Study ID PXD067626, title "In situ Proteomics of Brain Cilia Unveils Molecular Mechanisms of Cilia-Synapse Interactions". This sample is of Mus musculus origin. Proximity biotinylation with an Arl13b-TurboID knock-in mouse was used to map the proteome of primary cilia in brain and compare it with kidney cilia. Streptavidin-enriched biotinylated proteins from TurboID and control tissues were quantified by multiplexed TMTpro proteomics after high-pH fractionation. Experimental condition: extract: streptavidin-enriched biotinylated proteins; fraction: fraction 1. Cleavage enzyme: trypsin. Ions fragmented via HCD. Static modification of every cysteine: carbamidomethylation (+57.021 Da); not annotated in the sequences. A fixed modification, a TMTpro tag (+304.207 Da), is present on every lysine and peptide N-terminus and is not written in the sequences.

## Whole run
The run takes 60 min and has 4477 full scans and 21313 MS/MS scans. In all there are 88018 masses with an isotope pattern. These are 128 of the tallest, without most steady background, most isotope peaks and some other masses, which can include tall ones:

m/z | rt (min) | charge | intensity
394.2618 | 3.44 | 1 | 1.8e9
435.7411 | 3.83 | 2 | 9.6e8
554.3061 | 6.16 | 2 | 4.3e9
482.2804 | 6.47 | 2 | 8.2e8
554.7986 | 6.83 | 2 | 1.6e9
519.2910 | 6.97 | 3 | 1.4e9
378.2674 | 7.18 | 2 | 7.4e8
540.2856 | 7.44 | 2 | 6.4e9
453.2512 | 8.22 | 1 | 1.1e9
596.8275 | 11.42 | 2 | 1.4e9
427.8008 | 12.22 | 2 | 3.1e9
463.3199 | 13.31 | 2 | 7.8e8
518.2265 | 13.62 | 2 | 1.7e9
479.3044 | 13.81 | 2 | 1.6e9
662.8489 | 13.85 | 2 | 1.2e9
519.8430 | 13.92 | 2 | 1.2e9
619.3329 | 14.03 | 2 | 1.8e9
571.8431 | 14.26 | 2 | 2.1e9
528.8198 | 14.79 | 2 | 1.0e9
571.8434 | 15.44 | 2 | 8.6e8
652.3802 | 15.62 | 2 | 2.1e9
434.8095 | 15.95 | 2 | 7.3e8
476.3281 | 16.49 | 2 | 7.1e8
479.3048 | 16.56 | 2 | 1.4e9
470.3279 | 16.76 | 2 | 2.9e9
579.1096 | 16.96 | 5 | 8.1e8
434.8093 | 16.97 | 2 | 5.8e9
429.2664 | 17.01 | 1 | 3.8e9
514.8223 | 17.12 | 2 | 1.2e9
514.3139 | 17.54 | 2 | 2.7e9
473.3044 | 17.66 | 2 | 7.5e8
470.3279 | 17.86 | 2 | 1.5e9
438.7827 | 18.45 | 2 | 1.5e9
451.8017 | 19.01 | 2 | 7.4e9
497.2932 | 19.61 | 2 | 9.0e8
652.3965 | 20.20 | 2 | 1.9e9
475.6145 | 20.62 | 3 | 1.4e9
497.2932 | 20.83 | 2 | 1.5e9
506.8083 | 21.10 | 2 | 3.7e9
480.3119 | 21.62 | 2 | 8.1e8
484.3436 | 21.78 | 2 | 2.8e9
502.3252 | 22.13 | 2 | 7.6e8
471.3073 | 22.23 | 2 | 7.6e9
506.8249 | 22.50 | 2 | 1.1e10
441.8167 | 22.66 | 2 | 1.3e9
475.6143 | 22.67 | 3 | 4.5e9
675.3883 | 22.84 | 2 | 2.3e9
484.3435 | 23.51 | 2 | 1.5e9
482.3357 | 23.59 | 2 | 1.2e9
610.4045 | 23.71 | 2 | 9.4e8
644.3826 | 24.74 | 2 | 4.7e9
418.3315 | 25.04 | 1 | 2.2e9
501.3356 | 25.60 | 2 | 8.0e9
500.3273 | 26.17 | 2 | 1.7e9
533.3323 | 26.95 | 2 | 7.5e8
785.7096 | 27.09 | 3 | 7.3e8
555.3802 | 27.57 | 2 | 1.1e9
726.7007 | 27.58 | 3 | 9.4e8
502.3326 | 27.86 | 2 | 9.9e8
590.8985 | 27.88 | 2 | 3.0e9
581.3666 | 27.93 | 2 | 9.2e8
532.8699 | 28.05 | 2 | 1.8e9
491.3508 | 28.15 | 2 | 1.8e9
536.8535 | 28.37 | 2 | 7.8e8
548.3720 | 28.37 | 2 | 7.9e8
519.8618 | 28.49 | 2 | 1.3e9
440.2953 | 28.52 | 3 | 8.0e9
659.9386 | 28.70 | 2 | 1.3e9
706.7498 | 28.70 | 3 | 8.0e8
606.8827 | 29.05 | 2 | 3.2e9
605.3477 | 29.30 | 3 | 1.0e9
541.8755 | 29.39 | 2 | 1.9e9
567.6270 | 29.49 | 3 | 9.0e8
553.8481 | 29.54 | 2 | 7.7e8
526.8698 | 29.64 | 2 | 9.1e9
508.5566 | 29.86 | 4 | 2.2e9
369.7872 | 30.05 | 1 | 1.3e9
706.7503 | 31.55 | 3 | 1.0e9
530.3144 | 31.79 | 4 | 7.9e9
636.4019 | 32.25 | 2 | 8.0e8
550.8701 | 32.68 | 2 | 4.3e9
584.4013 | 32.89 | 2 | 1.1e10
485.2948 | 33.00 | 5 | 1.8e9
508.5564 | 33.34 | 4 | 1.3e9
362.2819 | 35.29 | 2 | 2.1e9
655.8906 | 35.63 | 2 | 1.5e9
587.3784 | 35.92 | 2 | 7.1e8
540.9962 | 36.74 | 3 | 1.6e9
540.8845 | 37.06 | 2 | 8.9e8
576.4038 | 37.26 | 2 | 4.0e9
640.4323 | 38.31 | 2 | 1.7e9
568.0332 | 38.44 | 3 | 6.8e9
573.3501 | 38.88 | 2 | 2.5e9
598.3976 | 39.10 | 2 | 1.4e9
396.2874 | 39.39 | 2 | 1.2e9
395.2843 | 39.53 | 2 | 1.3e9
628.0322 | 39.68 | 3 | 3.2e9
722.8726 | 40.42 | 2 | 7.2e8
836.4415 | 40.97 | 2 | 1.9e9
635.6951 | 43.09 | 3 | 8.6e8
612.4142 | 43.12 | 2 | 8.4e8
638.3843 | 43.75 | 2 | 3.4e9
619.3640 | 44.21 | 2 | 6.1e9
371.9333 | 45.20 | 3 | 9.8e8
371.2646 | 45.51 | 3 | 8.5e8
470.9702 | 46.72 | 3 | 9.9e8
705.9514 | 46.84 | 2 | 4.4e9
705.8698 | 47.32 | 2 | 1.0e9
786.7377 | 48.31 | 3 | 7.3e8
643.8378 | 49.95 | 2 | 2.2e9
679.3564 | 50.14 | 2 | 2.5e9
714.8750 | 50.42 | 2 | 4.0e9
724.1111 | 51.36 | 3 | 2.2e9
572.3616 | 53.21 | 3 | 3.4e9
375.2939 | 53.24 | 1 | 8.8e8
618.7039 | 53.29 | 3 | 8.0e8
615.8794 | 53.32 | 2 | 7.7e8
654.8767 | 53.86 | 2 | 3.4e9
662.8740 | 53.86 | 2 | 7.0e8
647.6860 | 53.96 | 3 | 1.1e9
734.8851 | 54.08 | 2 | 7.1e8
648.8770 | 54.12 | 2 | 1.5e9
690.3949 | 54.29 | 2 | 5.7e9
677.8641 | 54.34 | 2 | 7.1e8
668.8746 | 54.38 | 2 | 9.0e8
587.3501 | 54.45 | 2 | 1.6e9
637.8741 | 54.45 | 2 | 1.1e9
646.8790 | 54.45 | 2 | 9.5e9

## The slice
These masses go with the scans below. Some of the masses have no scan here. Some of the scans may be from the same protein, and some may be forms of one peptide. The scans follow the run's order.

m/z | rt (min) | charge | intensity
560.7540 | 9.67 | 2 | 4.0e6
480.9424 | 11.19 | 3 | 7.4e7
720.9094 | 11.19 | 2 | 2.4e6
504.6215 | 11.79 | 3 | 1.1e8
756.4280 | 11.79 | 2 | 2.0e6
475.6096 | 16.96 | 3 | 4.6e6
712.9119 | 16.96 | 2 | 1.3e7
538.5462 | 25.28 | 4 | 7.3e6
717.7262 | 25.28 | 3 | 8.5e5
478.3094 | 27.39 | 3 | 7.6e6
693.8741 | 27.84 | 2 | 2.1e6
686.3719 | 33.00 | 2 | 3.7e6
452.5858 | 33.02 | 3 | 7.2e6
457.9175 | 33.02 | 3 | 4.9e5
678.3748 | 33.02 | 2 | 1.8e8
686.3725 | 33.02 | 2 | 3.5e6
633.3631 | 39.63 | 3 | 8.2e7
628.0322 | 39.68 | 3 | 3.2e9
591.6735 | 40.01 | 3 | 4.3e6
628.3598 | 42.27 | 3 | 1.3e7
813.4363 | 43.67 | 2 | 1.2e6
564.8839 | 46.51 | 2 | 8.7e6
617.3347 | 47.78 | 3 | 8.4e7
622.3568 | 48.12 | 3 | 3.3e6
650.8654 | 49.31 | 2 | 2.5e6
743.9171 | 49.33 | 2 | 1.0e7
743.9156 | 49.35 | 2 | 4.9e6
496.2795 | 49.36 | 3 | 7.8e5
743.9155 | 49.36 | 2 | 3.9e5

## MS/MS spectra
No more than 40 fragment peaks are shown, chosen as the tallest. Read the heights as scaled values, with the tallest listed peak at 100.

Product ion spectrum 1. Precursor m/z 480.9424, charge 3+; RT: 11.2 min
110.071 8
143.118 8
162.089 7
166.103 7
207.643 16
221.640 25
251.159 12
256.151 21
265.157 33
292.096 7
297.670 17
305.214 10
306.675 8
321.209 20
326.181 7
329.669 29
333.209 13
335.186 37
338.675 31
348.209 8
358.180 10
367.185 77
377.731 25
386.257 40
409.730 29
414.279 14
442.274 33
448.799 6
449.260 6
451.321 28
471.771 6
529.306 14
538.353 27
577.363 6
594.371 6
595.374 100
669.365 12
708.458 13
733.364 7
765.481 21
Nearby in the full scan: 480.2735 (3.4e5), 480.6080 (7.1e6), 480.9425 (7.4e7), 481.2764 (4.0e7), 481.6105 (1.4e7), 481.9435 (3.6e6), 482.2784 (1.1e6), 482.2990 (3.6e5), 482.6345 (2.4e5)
Likeliest peptide: HSM[+15.9949]GLGSK [99%]
Peak labels: 110.071 Imm-H, 221.640 b1++, 256.151 b2-H2O++, 265.157 b2++, 292.096 internal-SM[+15.9949]G, 305.214 intact tag, 329.669 b3-H2O++, 338.675 b3++, 358.180 b4-H2O++, 367.185 b4++, 414.279 a1+, 442.274 b1+, 451.321 y1+, 529.306 b2+, 538.353 y2+, 577.363 y3-H2O+, 595.374 y3+, 669.365 b4-CH4SO+, 708.458 y4+, 733.364 b4+, 765.481 y5+

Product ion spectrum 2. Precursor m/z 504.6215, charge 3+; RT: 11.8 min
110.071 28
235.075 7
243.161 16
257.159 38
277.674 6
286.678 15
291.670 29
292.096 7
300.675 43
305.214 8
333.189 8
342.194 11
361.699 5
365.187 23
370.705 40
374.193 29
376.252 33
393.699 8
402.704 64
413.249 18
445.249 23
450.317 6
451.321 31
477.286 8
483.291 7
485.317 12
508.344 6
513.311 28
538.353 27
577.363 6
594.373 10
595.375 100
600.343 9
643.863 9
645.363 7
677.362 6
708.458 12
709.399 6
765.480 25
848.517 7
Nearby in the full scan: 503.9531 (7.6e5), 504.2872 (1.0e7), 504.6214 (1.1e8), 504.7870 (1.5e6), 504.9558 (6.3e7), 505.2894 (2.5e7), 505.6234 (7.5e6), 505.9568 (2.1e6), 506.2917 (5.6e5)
Compared with scan 1, this peptide measures about 71.04 Da heavier. Shared peaks include scan 1's y1+, y2+, y3+, y4+ and y5+. Moved by the same mass, divided by the ion's charge: that scan's b1+ to 513.311 (b2+ here), b1++ to 257.159 (b2++ here), b2+ to 600.343 (b3+ here), b2++ to 300.675 (b3++ here), b3++ to 374.193 (b4++ here).
Likeliest peptide: AHSM[+15.9949]GLGSK [99%]
Peak labels: 110.071 Imm-H, 235.075 internal-SM[+15.9949], 257.159 b2++, 291.670 b3-H2O++, 292.096 internal-SM[+15.9949]G, 300.675 b3++, 305.214 intact tag, 365.187 b4-H2O++, 374.193 b4++, 376.252 b1+, 393.699 b5-H2O++, 402.704 b5++, 451.321 y1+, 483.291 prec-CH4SO+++, 485.317 a2+, 513.311 b2+, 538.353 y2+, 577.363 y3-H2O+, 595.375 y3+, 600.343 b3+, 708.458 y4+, 765.480 y5+, 848.517 y6-CH4SO+

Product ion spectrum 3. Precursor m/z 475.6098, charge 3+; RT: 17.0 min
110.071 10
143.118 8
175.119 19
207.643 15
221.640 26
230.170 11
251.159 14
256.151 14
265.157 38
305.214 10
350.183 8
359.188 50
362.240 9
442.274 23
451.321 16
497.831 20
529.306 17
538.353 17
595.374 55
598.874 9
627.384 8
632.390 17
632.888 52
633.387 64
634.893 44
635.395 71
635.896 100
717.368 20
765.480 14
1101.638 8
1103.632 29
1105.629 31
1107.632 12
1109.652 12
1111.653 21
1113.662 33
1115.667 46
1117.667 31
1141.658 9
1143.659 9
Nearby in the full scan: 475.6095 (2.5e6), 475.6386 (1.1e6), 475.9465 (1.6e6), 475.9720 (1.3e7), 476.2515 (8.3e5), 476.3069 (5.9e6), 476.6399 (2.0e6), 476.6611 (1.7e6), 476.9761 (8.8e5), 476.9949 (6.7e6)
Against scan 1, the neutral mass is about 16.00 Da lighter. The peaks in common include scan 1's b1+, b1++, b2+, b2++, y1+, y2+, y3+ and y5+. Shifted by that mass, divided by the ion's charge: scan 1's b4+ to 717.368, b4++ to 359.188.
Likeliest peptide: HSMGLGSK [99%]
Peak labels: 110.071 Imm-H, 221.640 b1++, 256.151 b2-H2O++, 265.157 b2++, 305.214 intact tag, 350.183 b4-H2O++, 359.188 b4++, 442.274 b1+, 451.321 y1+, 529.306 b2+, 538.353 y2+, 595.374 y3+, 717.368 b4+, 765.480 y5+

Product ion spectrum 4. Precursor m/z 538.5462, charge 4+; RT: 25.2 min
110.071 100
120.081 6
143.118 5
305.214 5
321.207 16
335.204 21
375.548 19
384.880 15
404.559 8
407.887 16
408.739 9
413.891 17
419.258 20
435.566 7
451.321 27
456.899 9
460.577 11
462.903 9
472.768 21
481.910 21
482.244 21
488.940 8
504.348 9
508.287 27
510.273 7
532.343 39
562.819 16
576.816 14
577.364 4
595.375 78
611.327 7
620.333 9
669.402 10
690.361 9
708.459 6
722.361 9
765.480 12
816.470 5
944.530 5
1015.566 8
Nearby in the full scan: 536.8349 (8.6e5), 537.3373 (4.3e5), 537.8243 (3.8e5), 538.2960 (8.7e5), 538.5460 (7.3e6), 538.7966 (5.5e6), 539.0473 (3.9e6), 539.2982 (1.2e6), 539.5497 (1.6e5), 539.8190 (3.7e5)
Against scan 2, this peptide measures about 639.31 Da heavier. Recurring here: that scan's y1+, y3+, y4+ and y5+. Shifted by that mass, divided by the ion's charge: scan 2's b1+ to 1015.566 (b6+ here), b2++ to 576.816 (b7++ here), b3++ to 620.333 (b8++ here), b5++ to 722.361 (b10++ here).
Likeliest peptide: NLHFQAHSM[+15.9949]GLGSK [99%]
Peak labels: 110.071 Imm-H, 120.081 Imm-F, 305.214 intact tag, 335.204 b3++, 384.880 b7+++, 408.739 b4++, 413.891 b8+++, 419.258 b1+, 451.321 y1+, 462.903 b9+++, 472.768 b5++, 481.910 b10+++, 482.244 b10+++ M+1, 504.348 a2+, 508.287 b6++, 532.343 b2+, 576.816 b7++, 577.364 y3-H2O+, 595.375 y3+, 611.327 b8-H2O++, 620.333 b8++, 669.402 b3+, 708.459 y4+, 722.361 b10++, 765.480 y5+, 816.470 b4+, 944.530 b5+, 1015.566 b6+

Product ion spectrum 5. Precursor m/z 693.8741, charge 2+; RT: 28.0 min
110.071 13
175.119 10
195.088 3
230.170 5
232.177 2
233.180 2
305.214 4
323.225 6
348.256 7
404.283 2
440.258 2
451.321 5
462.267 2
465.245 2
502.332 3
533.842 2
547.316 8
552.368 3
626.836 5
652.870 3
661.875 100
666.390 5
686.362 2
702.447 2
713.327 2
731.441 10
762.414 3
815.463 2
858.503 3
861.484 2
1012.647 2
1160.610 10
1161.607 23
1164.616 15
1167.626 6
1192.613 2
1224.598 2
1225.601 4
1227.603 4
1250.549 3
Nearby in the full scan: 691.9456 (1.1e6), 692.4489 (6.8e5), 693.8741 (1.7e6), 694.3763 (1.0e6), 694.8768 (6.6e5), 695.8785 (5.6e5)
Likeliest peptide: CTM[+15.9949]LVSSLR [65%]; alternatively something unlisted [35%]
Peak labels: 175.119 y1+, 305.214 intact tag, 462.267 y4+, 465.245 b1+, 661.875 prec-CH4SO++, 713.327 b3+, 762.414 b4-CH4SO+, 858.503 y8-CH4SO+, 861.484 b5-CH4SO+

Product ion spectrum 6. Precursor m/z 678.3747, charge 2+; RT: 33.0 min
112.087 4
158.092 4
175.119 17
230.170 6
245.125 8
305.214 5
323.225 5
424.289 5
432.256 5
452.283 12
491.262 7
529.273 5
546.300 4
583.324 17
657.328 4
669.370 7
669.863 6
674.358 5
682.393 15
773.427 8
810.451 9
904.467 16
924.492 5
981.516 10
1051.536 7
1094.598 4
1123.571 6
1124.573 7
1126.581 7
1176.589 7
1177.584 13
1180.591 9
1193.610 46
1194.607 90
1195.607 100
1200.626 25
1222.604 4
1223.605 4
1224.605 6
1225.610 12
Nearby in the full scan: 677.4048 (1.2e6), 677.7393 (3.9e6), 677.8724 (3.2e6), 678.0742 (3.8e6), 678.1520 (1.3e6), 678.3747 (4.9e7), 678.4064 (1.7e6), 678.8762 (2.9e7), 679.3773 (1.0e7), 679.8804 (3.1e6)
Likeliest peptide: FMVQNGLSR [99%]
Peak labels: 112.087 Imm-R-NH3, 158.092 y1-NH3+, 175.119 y1+, 245.125 y2-NH3+, 305.214 intact tag, 424.289 a1+, 432.256 y4+, 452.283 b1+, 529.273 y5-NH3+, 546.300 y5+, 583.324 b2+, 657.328 y6-NH3+, 669.370 prec-H2O++, 669.863 prec-NH3++, 674.358 y6+, 682.393 b3+, 773.427 y7+, 810.451 b4+, 904.467 y8+, 924.492 b5+, 981.516 b6+, 1094.598 b7+

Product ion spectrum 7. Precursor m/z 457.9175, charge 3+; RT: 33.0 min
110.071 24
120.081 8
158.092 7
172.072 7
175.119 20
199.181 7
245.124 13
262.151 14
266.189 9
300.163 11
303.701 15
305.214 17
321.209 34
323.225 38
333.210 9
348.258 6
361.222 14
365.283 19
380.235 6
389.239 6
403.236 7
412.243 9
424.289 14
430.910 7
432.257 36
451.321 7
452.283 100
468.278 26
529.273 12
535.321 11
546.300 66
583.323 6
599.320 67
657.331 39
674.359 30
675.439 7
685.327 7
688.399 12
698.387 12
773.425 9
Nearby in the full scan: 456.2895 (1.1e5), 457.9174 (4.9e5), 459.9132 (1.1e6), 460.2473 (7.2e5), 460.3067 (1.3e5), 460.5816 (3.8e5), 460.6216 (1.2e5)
Compared with scan 6, the neutral mass is about 16.00 Da heavier. Shared peaks include scan 6's b1+, y1+, y4+, y5+, y6+ and y7+. Moved by the same mass: scan 6's b2+ to 599.320, b3+ to 698.387.
Likeliest peptide: FM[+15.9949]VQNGLSR [99%]
Peak labels: 120.081 Imm-F, 158.092 y1-NH3+, 172.072 internal-NG, 175.119 y1+, 245.124 y2-NH3+, 262.151 y2+, 305.214 intact tag, 424.289 a1+, 432.257 y4+, 452.283 b1+, 529.273 y5-NH3+, 535.321 b2-CH4SO+, 546.300 y5+, 599.320 b2+, 657.331 y6-NH3+, 674.359 y6+, 698.387 b3+, 773.425 y7+

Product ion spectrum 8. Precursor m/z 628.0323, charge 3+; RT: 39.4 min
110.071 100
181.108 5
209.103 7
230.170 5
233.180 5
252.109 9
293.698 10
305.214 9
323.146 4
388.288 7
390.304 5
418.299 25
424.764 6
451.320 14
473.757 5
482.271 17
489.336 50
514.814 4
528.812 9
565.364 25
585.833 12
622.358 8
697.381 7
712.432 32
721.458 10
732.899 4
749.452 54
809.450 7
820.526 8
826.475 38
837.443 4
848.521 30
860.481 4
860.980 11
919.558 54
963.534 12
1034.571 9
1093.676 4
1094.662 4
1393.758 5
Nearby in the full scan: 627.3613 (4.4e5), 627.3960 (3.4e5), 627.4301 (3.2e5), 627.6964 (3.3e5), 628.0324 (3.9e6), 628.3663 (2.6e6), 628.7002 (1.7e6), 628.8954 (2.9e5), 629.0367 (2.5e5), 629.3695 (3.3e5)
Likeliest peptide: IAPYVAHNFNK [99%]
Peak labels: 110.071 Imm-H, 181.108 internal-AH-CO, 209.103 internal-AH, 252.109 internal-HN, 305.214 intact tag, 323.146 internal-AHN, 390.304 a1+, 418.299 b1+, 451.320 y1+, 473.757 y5-NH3++, 482.271 y5++, 489.336 b2+, 528.812 b7++, 565.364 y2+, 585.833 b8++, 622.358 prec-NH3+++, 697.381 y9++, 712.432 y3+, 721.458 a4+, 732.899 y10++, 749.452 b4+, 809.450 y4-NH3+, 820.526 a5+, 826.475 y4+, 848.521 b5+, 919.558 b6+, 963.534 y5+, 1034.571 y6+, 1393.758 y9+

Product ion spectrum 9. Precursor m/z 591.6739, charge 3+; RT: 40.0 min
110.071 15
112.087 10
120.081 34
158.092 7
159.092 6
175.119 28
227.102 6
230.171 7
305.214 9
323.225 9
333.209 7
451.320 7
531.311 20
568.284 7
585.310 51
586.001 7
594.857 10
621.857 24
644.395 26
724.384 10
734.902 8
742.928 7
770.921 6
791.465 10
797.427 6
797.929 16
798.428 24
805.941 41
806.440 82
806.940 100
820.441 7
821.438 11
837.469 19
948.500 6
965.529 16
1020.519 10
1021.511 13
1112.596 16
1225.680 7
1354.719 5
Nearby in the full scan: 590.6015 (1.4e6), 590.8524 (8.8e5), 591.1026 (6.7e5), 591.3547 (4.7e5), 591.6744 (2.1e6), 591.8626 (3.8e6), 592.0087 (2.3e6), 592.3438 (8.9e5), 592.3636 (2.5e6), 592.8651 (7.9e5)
Likeliest peptide: PELFQLRPAQNR [99%]
Peak labels: 112.087 Imm-R-NH3, 120.081 Imm-F, 158.092 y1-NH3+, 175.119 y1+, 305.214 intact tag, 531.311 b2+, 568.284 y5-NH3+, 585.310 y5+, 586.001 prec-NH3+++, 594.857 b7++, 621.857 y10++, 644.395 b3+, 724.384 y6-NH3+, 742.928 b10++, 791.465 b4+, 837.469 y7-NH3+, 965.529 y8-NH3+, 1112.596 y9-NH3+, 1225.680 y10-NH3+, 1354.719 y11-NH3+

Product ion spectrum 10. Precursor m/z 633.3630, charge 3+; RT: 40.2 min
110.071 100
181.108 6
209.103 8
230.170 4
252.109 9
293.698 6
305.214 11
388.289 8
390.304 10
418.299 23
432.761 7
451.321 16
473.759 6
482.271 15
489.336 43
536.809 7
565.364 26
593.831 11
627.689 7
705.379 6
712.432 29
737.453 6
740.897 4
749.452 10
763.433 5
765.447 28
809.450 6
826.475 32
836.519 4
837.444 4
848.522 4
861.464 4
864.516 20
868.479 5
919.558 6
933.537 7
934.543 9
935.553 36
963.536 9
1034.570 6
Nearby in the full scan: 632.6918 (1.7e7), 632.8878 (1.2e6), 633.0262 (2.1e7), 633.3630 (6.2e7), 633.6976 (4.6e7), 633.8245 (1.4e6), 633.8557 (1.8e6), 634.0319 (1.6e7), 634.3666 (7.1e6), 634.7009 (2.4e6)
Relative to scan 8, the neutral mass is about 15.99 Da heavier. The peaks in common include that scan's b2+, y1+, y2+, y3+, y4+, y5+, y5++ and y6+. Shifted by that mass, divided by the ion's charge: scan 8's b4+ to 765.447, b5+ to 864.516, b6+ to 935.553, b7++ to 536.809, b8++ to 593.831.
Likeliest peptide: IAP[+15.9949]YVAHNFNK [70%]; alternatively something unlisted [30%]
Peak labels: 110.071 Imm-H, 181.108 internal-AH-CO, 209.103 internal-AH, 252.109 internal-HN, 305.214 intact tag, 390.304 a1+, 418.299 b1+, 451.321 y1+, 473.759 y5-NH3++, 482.271 y5++, 489.336 b2+, 536.809 b7++, 565.364 y2+, 593.831 b8++, 627.689 prec-NH3+++, 705.379 y9++, 712.432 y3+, 737.453 a4+, 740.897 y10++, 765.447 b4+, 809.450 y4-NH3+, 826.475 y4+, 836.519 a5+, 864.516 b5+, 935.553 b6+, 963.536 y5+, 1034.570 y6+

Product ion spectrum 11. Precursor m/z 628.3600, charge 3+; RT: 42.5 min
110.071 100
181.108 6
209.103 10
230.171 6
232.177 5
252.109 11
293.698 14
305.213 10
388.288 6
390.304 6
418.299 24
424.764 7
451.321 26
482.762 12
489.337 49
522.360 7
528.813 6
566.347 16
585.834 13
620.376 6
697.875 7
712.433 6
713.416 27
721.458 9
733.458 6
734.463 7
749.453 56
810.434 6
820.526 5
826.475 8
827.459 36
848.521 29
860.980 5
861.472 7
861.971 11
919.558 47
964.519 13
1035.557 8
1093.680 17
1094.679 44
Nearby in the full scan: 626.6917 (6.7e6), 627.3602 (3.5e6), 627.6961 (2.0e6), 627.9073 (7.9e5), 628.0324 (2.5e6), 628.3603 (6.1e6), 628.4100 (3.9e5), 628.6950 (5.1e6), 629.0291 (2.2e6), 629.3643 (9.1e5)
Against scan 8, the neutral mass is about 0.98 Da heavier. Recurring here: that scan's b1+, b2+, b4+, b5+, b6+, b7++, b8++ and y1+. Shifted by that mass, divided by the ion's charge: scan 8's y2+ to 566.347, y3+ to 713.416, y4+ to 827.459, y5+ to 964.519, y5++ to 482.762.
Likeliest peptide: IAPYVAHNFN[+0.9840]K [99%]
Peak labels: 110.071 Imm-H, 181.108 internal-AH-CO, 209.103 internal-AH, 252.109 internal-HN, 305.213 intact tag, 390.304 a1+, 418.299 b1+, 451.321 y1+, 482.762 y5++, 489.337 b2+, 528.813 b7++, 566.347 y2+, 585.834 b8++, 697.875 y9++, 713.416 y3+, 721.458 a4+, 749.453 b4+, 810.434 y4-NH3+, 820.526 a5+, 827.459 y4+, 848.521 b5+, 919.558 b6+, 964.519 y5+, 1035.557 y6+

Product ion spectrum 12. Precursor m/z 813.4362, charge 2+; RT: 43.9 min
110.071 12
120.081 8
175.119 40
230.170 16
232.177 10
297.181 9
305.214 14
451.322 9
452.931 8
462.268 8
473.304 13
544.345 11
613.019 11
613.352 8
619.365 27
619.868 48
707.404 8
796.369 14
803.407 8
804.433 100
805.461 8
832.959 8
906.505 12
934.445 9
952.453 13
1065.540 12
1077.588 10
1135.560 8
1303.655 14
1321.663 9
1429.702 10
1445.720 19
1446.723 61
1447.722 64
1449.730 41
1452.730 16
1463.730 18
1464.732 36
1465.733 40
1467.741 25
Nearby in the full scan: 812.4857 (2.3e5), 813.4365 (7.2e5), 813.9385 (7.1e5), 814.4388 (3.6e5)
Likeliest peptide: PAACTM[+15.9949]LVSSLR [85%]; alternatively P[+15.9949]AACTMLVSSLR [15%]
These differ only in where the modification sits.
Peak labels (best match): 175.119 y1+, 305.214 intact tag, 462.268 y4+, 473.304 b2+, 544.345 b3+, 804.433 prec-H2O++, 934.445 b6-H2O+, 952.453 b6+, 1065.540 b7+, 1135.560 y10-H2O+

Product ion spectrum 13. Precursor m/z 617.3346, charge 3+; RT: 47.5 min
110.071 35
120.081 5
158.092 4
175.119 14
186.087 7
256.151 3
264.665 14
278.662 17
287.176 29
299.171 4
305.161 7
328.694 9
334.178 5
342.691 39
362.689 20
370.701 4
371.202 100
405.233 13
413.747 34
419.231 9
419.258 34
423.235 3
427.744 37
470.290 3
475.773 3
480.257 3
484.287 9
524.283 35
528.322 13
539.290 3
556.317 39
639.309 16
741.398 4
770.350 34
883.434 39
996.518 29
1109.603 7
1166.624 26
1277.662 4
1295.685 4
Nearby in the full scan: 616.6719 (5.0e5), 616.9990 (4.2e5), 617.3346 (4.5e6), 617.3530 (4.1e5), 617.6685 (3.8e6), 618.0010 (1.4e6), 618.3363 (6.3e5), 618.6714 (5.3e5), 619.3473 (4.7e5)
Likeliest peptide: NHQGLLLMDTTFR [99%]
Peak labels: 110.071 Imm-H, 120.081 Imm-F, 158.092 y1-NH3+, 175.119 y1+, 186.087 internal-QG, 278.662 b2++, 299.171 internal-QGL, 305.161 y2-NH3+, 334.178 b3-NH3++, 342.691 b3++, 362.689 b4-NH3++, 371.202 b4++, 419.231 b5-NH3++, 419.258 b1+, 423.235 y3+, 427.744 b5++, 475.773 b6-NH3++, 484.287 b6++, 524.283 y4+, 528.322 a2+, 539.290 b2-NH3+, 556.317 b2+, 639.309 y5+, 741.398 b4+, 770.350 y6+, 883.434 y7+, 996.518 y8+, 1109.603 y9+, 1166.624 y10+, 1277.662 y11-NH3+

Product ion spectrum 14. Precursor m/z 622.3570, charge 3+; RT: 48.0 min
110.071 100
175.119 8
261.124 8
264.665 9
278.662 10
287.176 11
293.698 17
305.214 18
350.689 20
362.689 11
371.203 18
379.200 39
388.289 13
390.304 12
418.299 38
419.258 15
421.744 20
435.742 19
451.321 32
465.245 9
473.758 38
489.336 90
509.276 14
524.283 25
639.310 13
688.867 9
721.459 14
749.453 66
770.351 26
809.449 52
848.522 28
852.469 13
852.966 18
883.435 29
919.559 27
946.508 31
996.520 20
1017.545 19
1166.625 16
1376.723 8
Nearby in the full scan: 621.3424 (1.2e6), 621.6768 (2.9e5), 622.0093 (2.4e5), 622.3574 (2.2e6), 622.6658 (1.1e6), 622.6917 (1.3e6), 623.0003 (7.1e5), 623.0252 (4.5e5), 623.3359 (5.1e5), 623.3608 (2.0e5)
Likeliest peptide: IAPYVAHN[-17.0265]FNK [35%]; alternatively IAPYVAHNFN[-17.0265]K [35%]; alternatively something unlisted [30%]
These differ only in where the modification sits.
Peak labels (best match): 110.071 Imm-H, 261.124 internal-PY, 305.214 intact tag, 390.304 a1+, 418.299 b1+, 451.321 y1+, 465.245 y5-NH3++, 473.758 y5++, 489.336 b2+, 509.276 y6++, 688.867 y9++, 721.459 a4+, 749.453 b4+, 809.449 y4+, 848.522 b5+, 919.559 b6+, 946.508 y5+, 1017.545 y6+, 1376.723 y9+

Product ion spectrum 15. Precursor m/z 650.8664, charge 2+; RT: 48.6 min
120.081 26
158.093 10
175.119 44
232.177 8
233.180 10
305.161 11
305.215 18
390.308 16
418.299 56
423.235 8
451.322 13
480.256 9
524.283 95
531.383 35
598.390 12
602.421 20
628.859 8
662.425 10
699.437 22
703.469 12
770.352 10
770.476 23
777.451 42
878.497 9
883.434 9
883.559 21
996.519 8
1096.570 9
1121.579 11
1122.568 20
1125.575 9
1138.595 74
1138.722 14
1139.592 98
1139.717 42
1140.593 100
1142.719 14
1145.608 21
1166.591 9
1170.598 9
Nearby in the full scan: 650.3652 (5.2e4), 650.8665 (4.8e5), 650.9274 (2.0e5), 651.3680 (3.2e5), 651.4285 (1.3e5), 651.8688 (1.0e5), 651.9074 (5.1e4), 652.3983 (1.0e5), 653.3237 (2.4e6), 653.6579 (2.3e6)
Relative to scan 13, the neutral mass is about 549.26 Da lighter. Shared peaks include scan 13's y1+, y3+, y4+, y6+ and y7+.
Likeliest peptide: LLMDTTFR [99%]
Peak labels: 120.081 Imm-F, 158.093 y1-NH3+, 175.119 y1+, 305.161 y2-NH3+, 305.215 intact tag, 390.308 a1+, 418.299 b1+, 423.235 y3+, 524.283 y4+, 531.383 b2+, 662.425 b3+, 770.352 y6+, 777.451 b4+, 878.497 b5+, 883.434 y7+

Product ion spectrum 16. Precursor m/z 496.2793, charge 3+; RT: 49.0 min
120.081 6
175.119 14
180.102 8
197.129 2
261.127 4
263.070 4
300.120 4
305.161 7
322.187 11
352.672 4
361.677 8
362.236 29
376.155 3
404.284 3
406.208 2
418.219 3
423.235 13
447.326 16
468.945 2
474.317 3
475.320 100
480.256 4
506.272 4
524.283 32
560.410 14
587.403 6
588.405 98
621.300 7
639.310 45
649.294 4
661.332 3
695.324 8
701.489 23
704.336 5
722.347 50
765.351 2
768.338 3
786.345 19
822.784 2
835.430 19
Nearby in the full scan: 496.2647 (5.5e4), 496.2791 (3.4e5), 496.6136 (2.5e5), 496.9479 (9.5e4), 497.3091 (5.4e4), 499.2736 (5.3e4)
Compared with scan 15, the neutral mass is about 186.10 Da heavier. Recurring here: that scan's y1+, y3+ and y4+.
Likeliest peptide: GLLLM[+15.9949]DTTFR [99%]
Peak labels: 120.081 Imm-F, 175.119 y1+, 261.127 internal-LM[+15.9949], 263.070 internal-M[+15.9949]D, 305.161 y2-NH3+, 322.187 y2+, 362.236 b1+, 376.155 internal-LM[+15.9949]D, 406.208 y3-NH3+, 423.235 y3+, 447.326 a2+, 475.320 b2+, 506.272 y4-H2O+, 524.283 y4+, 560.410 a3+, 588.405 b3+, 621.300 y5-H2O+, 639.310 y5+, 701.489 b4+, 722.347 y6-CH4SO+, 768.338 y6-H2O+, 786.345 y6+, 835.430 y7-CH4SO+

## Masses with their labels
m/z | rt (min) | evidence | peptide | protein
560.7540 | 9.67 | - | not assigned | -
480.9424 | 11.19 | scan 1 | HSM[+15.9949]GLGSK | Pc
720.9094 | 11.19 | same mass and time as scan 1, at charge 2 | HSM[+15.9949]GLGSK | Pc
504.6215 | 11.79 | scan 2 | AHSM[+15.9949]GLGSK | Pc
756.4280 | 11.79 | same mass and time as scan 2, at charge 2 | AHSM[+15.9949]GLGSK | Pc
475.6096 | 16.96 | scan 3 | HSMGLGSK | Pc
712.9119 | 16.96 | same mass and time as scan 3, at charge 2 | HSMGLGSK | Pc
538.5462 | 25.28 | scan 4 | NLHFQAHSM[+15.9949]GLGSK | Pc
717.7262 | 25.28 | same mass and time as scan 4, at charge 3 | NLHFQAHSM[+15.9949]GLGSK | Pc
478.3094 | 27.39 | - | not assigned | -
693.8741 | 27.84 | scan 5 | CTM[+15.9949]LVSSLR (uncertain) | Pc, if the peptide is right
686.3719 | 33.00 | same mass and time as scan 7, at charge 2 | FM[+15.9949]VQNGLSR | Pc
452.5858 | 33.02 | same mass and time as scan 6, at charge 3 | FMVQNGLSR | Pc
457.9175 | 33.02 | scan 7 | FM[+15.9949]VQNGLSR | Pc
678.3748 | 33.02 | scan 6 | FMVQNGLSR | Pc
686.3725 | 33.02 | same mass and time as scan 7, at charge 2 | FM[+15.9949]VQNGLSR | Pc
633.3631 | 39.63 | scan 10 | IAP[+15.9949]YVAHNFNK (uncertain) | Pc, if the peptide is right
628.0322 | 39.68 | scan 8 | IAPYVAHNFNK | Pc
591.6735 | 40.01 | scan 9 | PELFQLRPAQNR | Pc
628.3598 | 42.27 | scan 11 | IAPYVAHNFN[+0.9840]K | Pc
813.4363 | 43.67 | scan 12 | PAACTM[+15.9949]LVSSLR (site uncertain) | Pc
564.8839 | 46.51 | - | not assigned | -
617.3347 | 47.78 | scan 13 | NHQGLLLMDTTFR | Pc
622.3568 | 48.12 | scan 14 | IAPYVAHN[-17.0265]FNK (only a guess) | Pc, if the peptide is right
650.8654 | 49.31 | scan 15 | LLMDTTFR | Pc
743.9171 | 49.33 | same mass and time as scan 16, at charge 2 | GLLLM[+15.9949]DTTFR | Pc
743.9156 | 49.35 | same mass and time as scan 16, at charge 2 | GLLLM[+15.9949]DTTFR | Pc
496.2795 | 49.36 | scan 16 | GLLLM[+15.9949]DTTFR | Pc
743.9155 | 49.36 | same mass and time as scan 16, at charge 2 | GLLLM[+15.9949]DTTFR | Pc

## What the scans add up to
- Scans 1, 2, 3, 4, 6, 7, 8, 9, 11, 12, 13, 15 and 16: 10 peptides of Pyruvate carboxylase, mitochondrial (Pc, Q05920). These scans cover residues 485-496, 559-571, 590-600, 749-760, 873-886 and 920-928 of its 1178 residues. Scans 5, 10 and 14 may belong here too.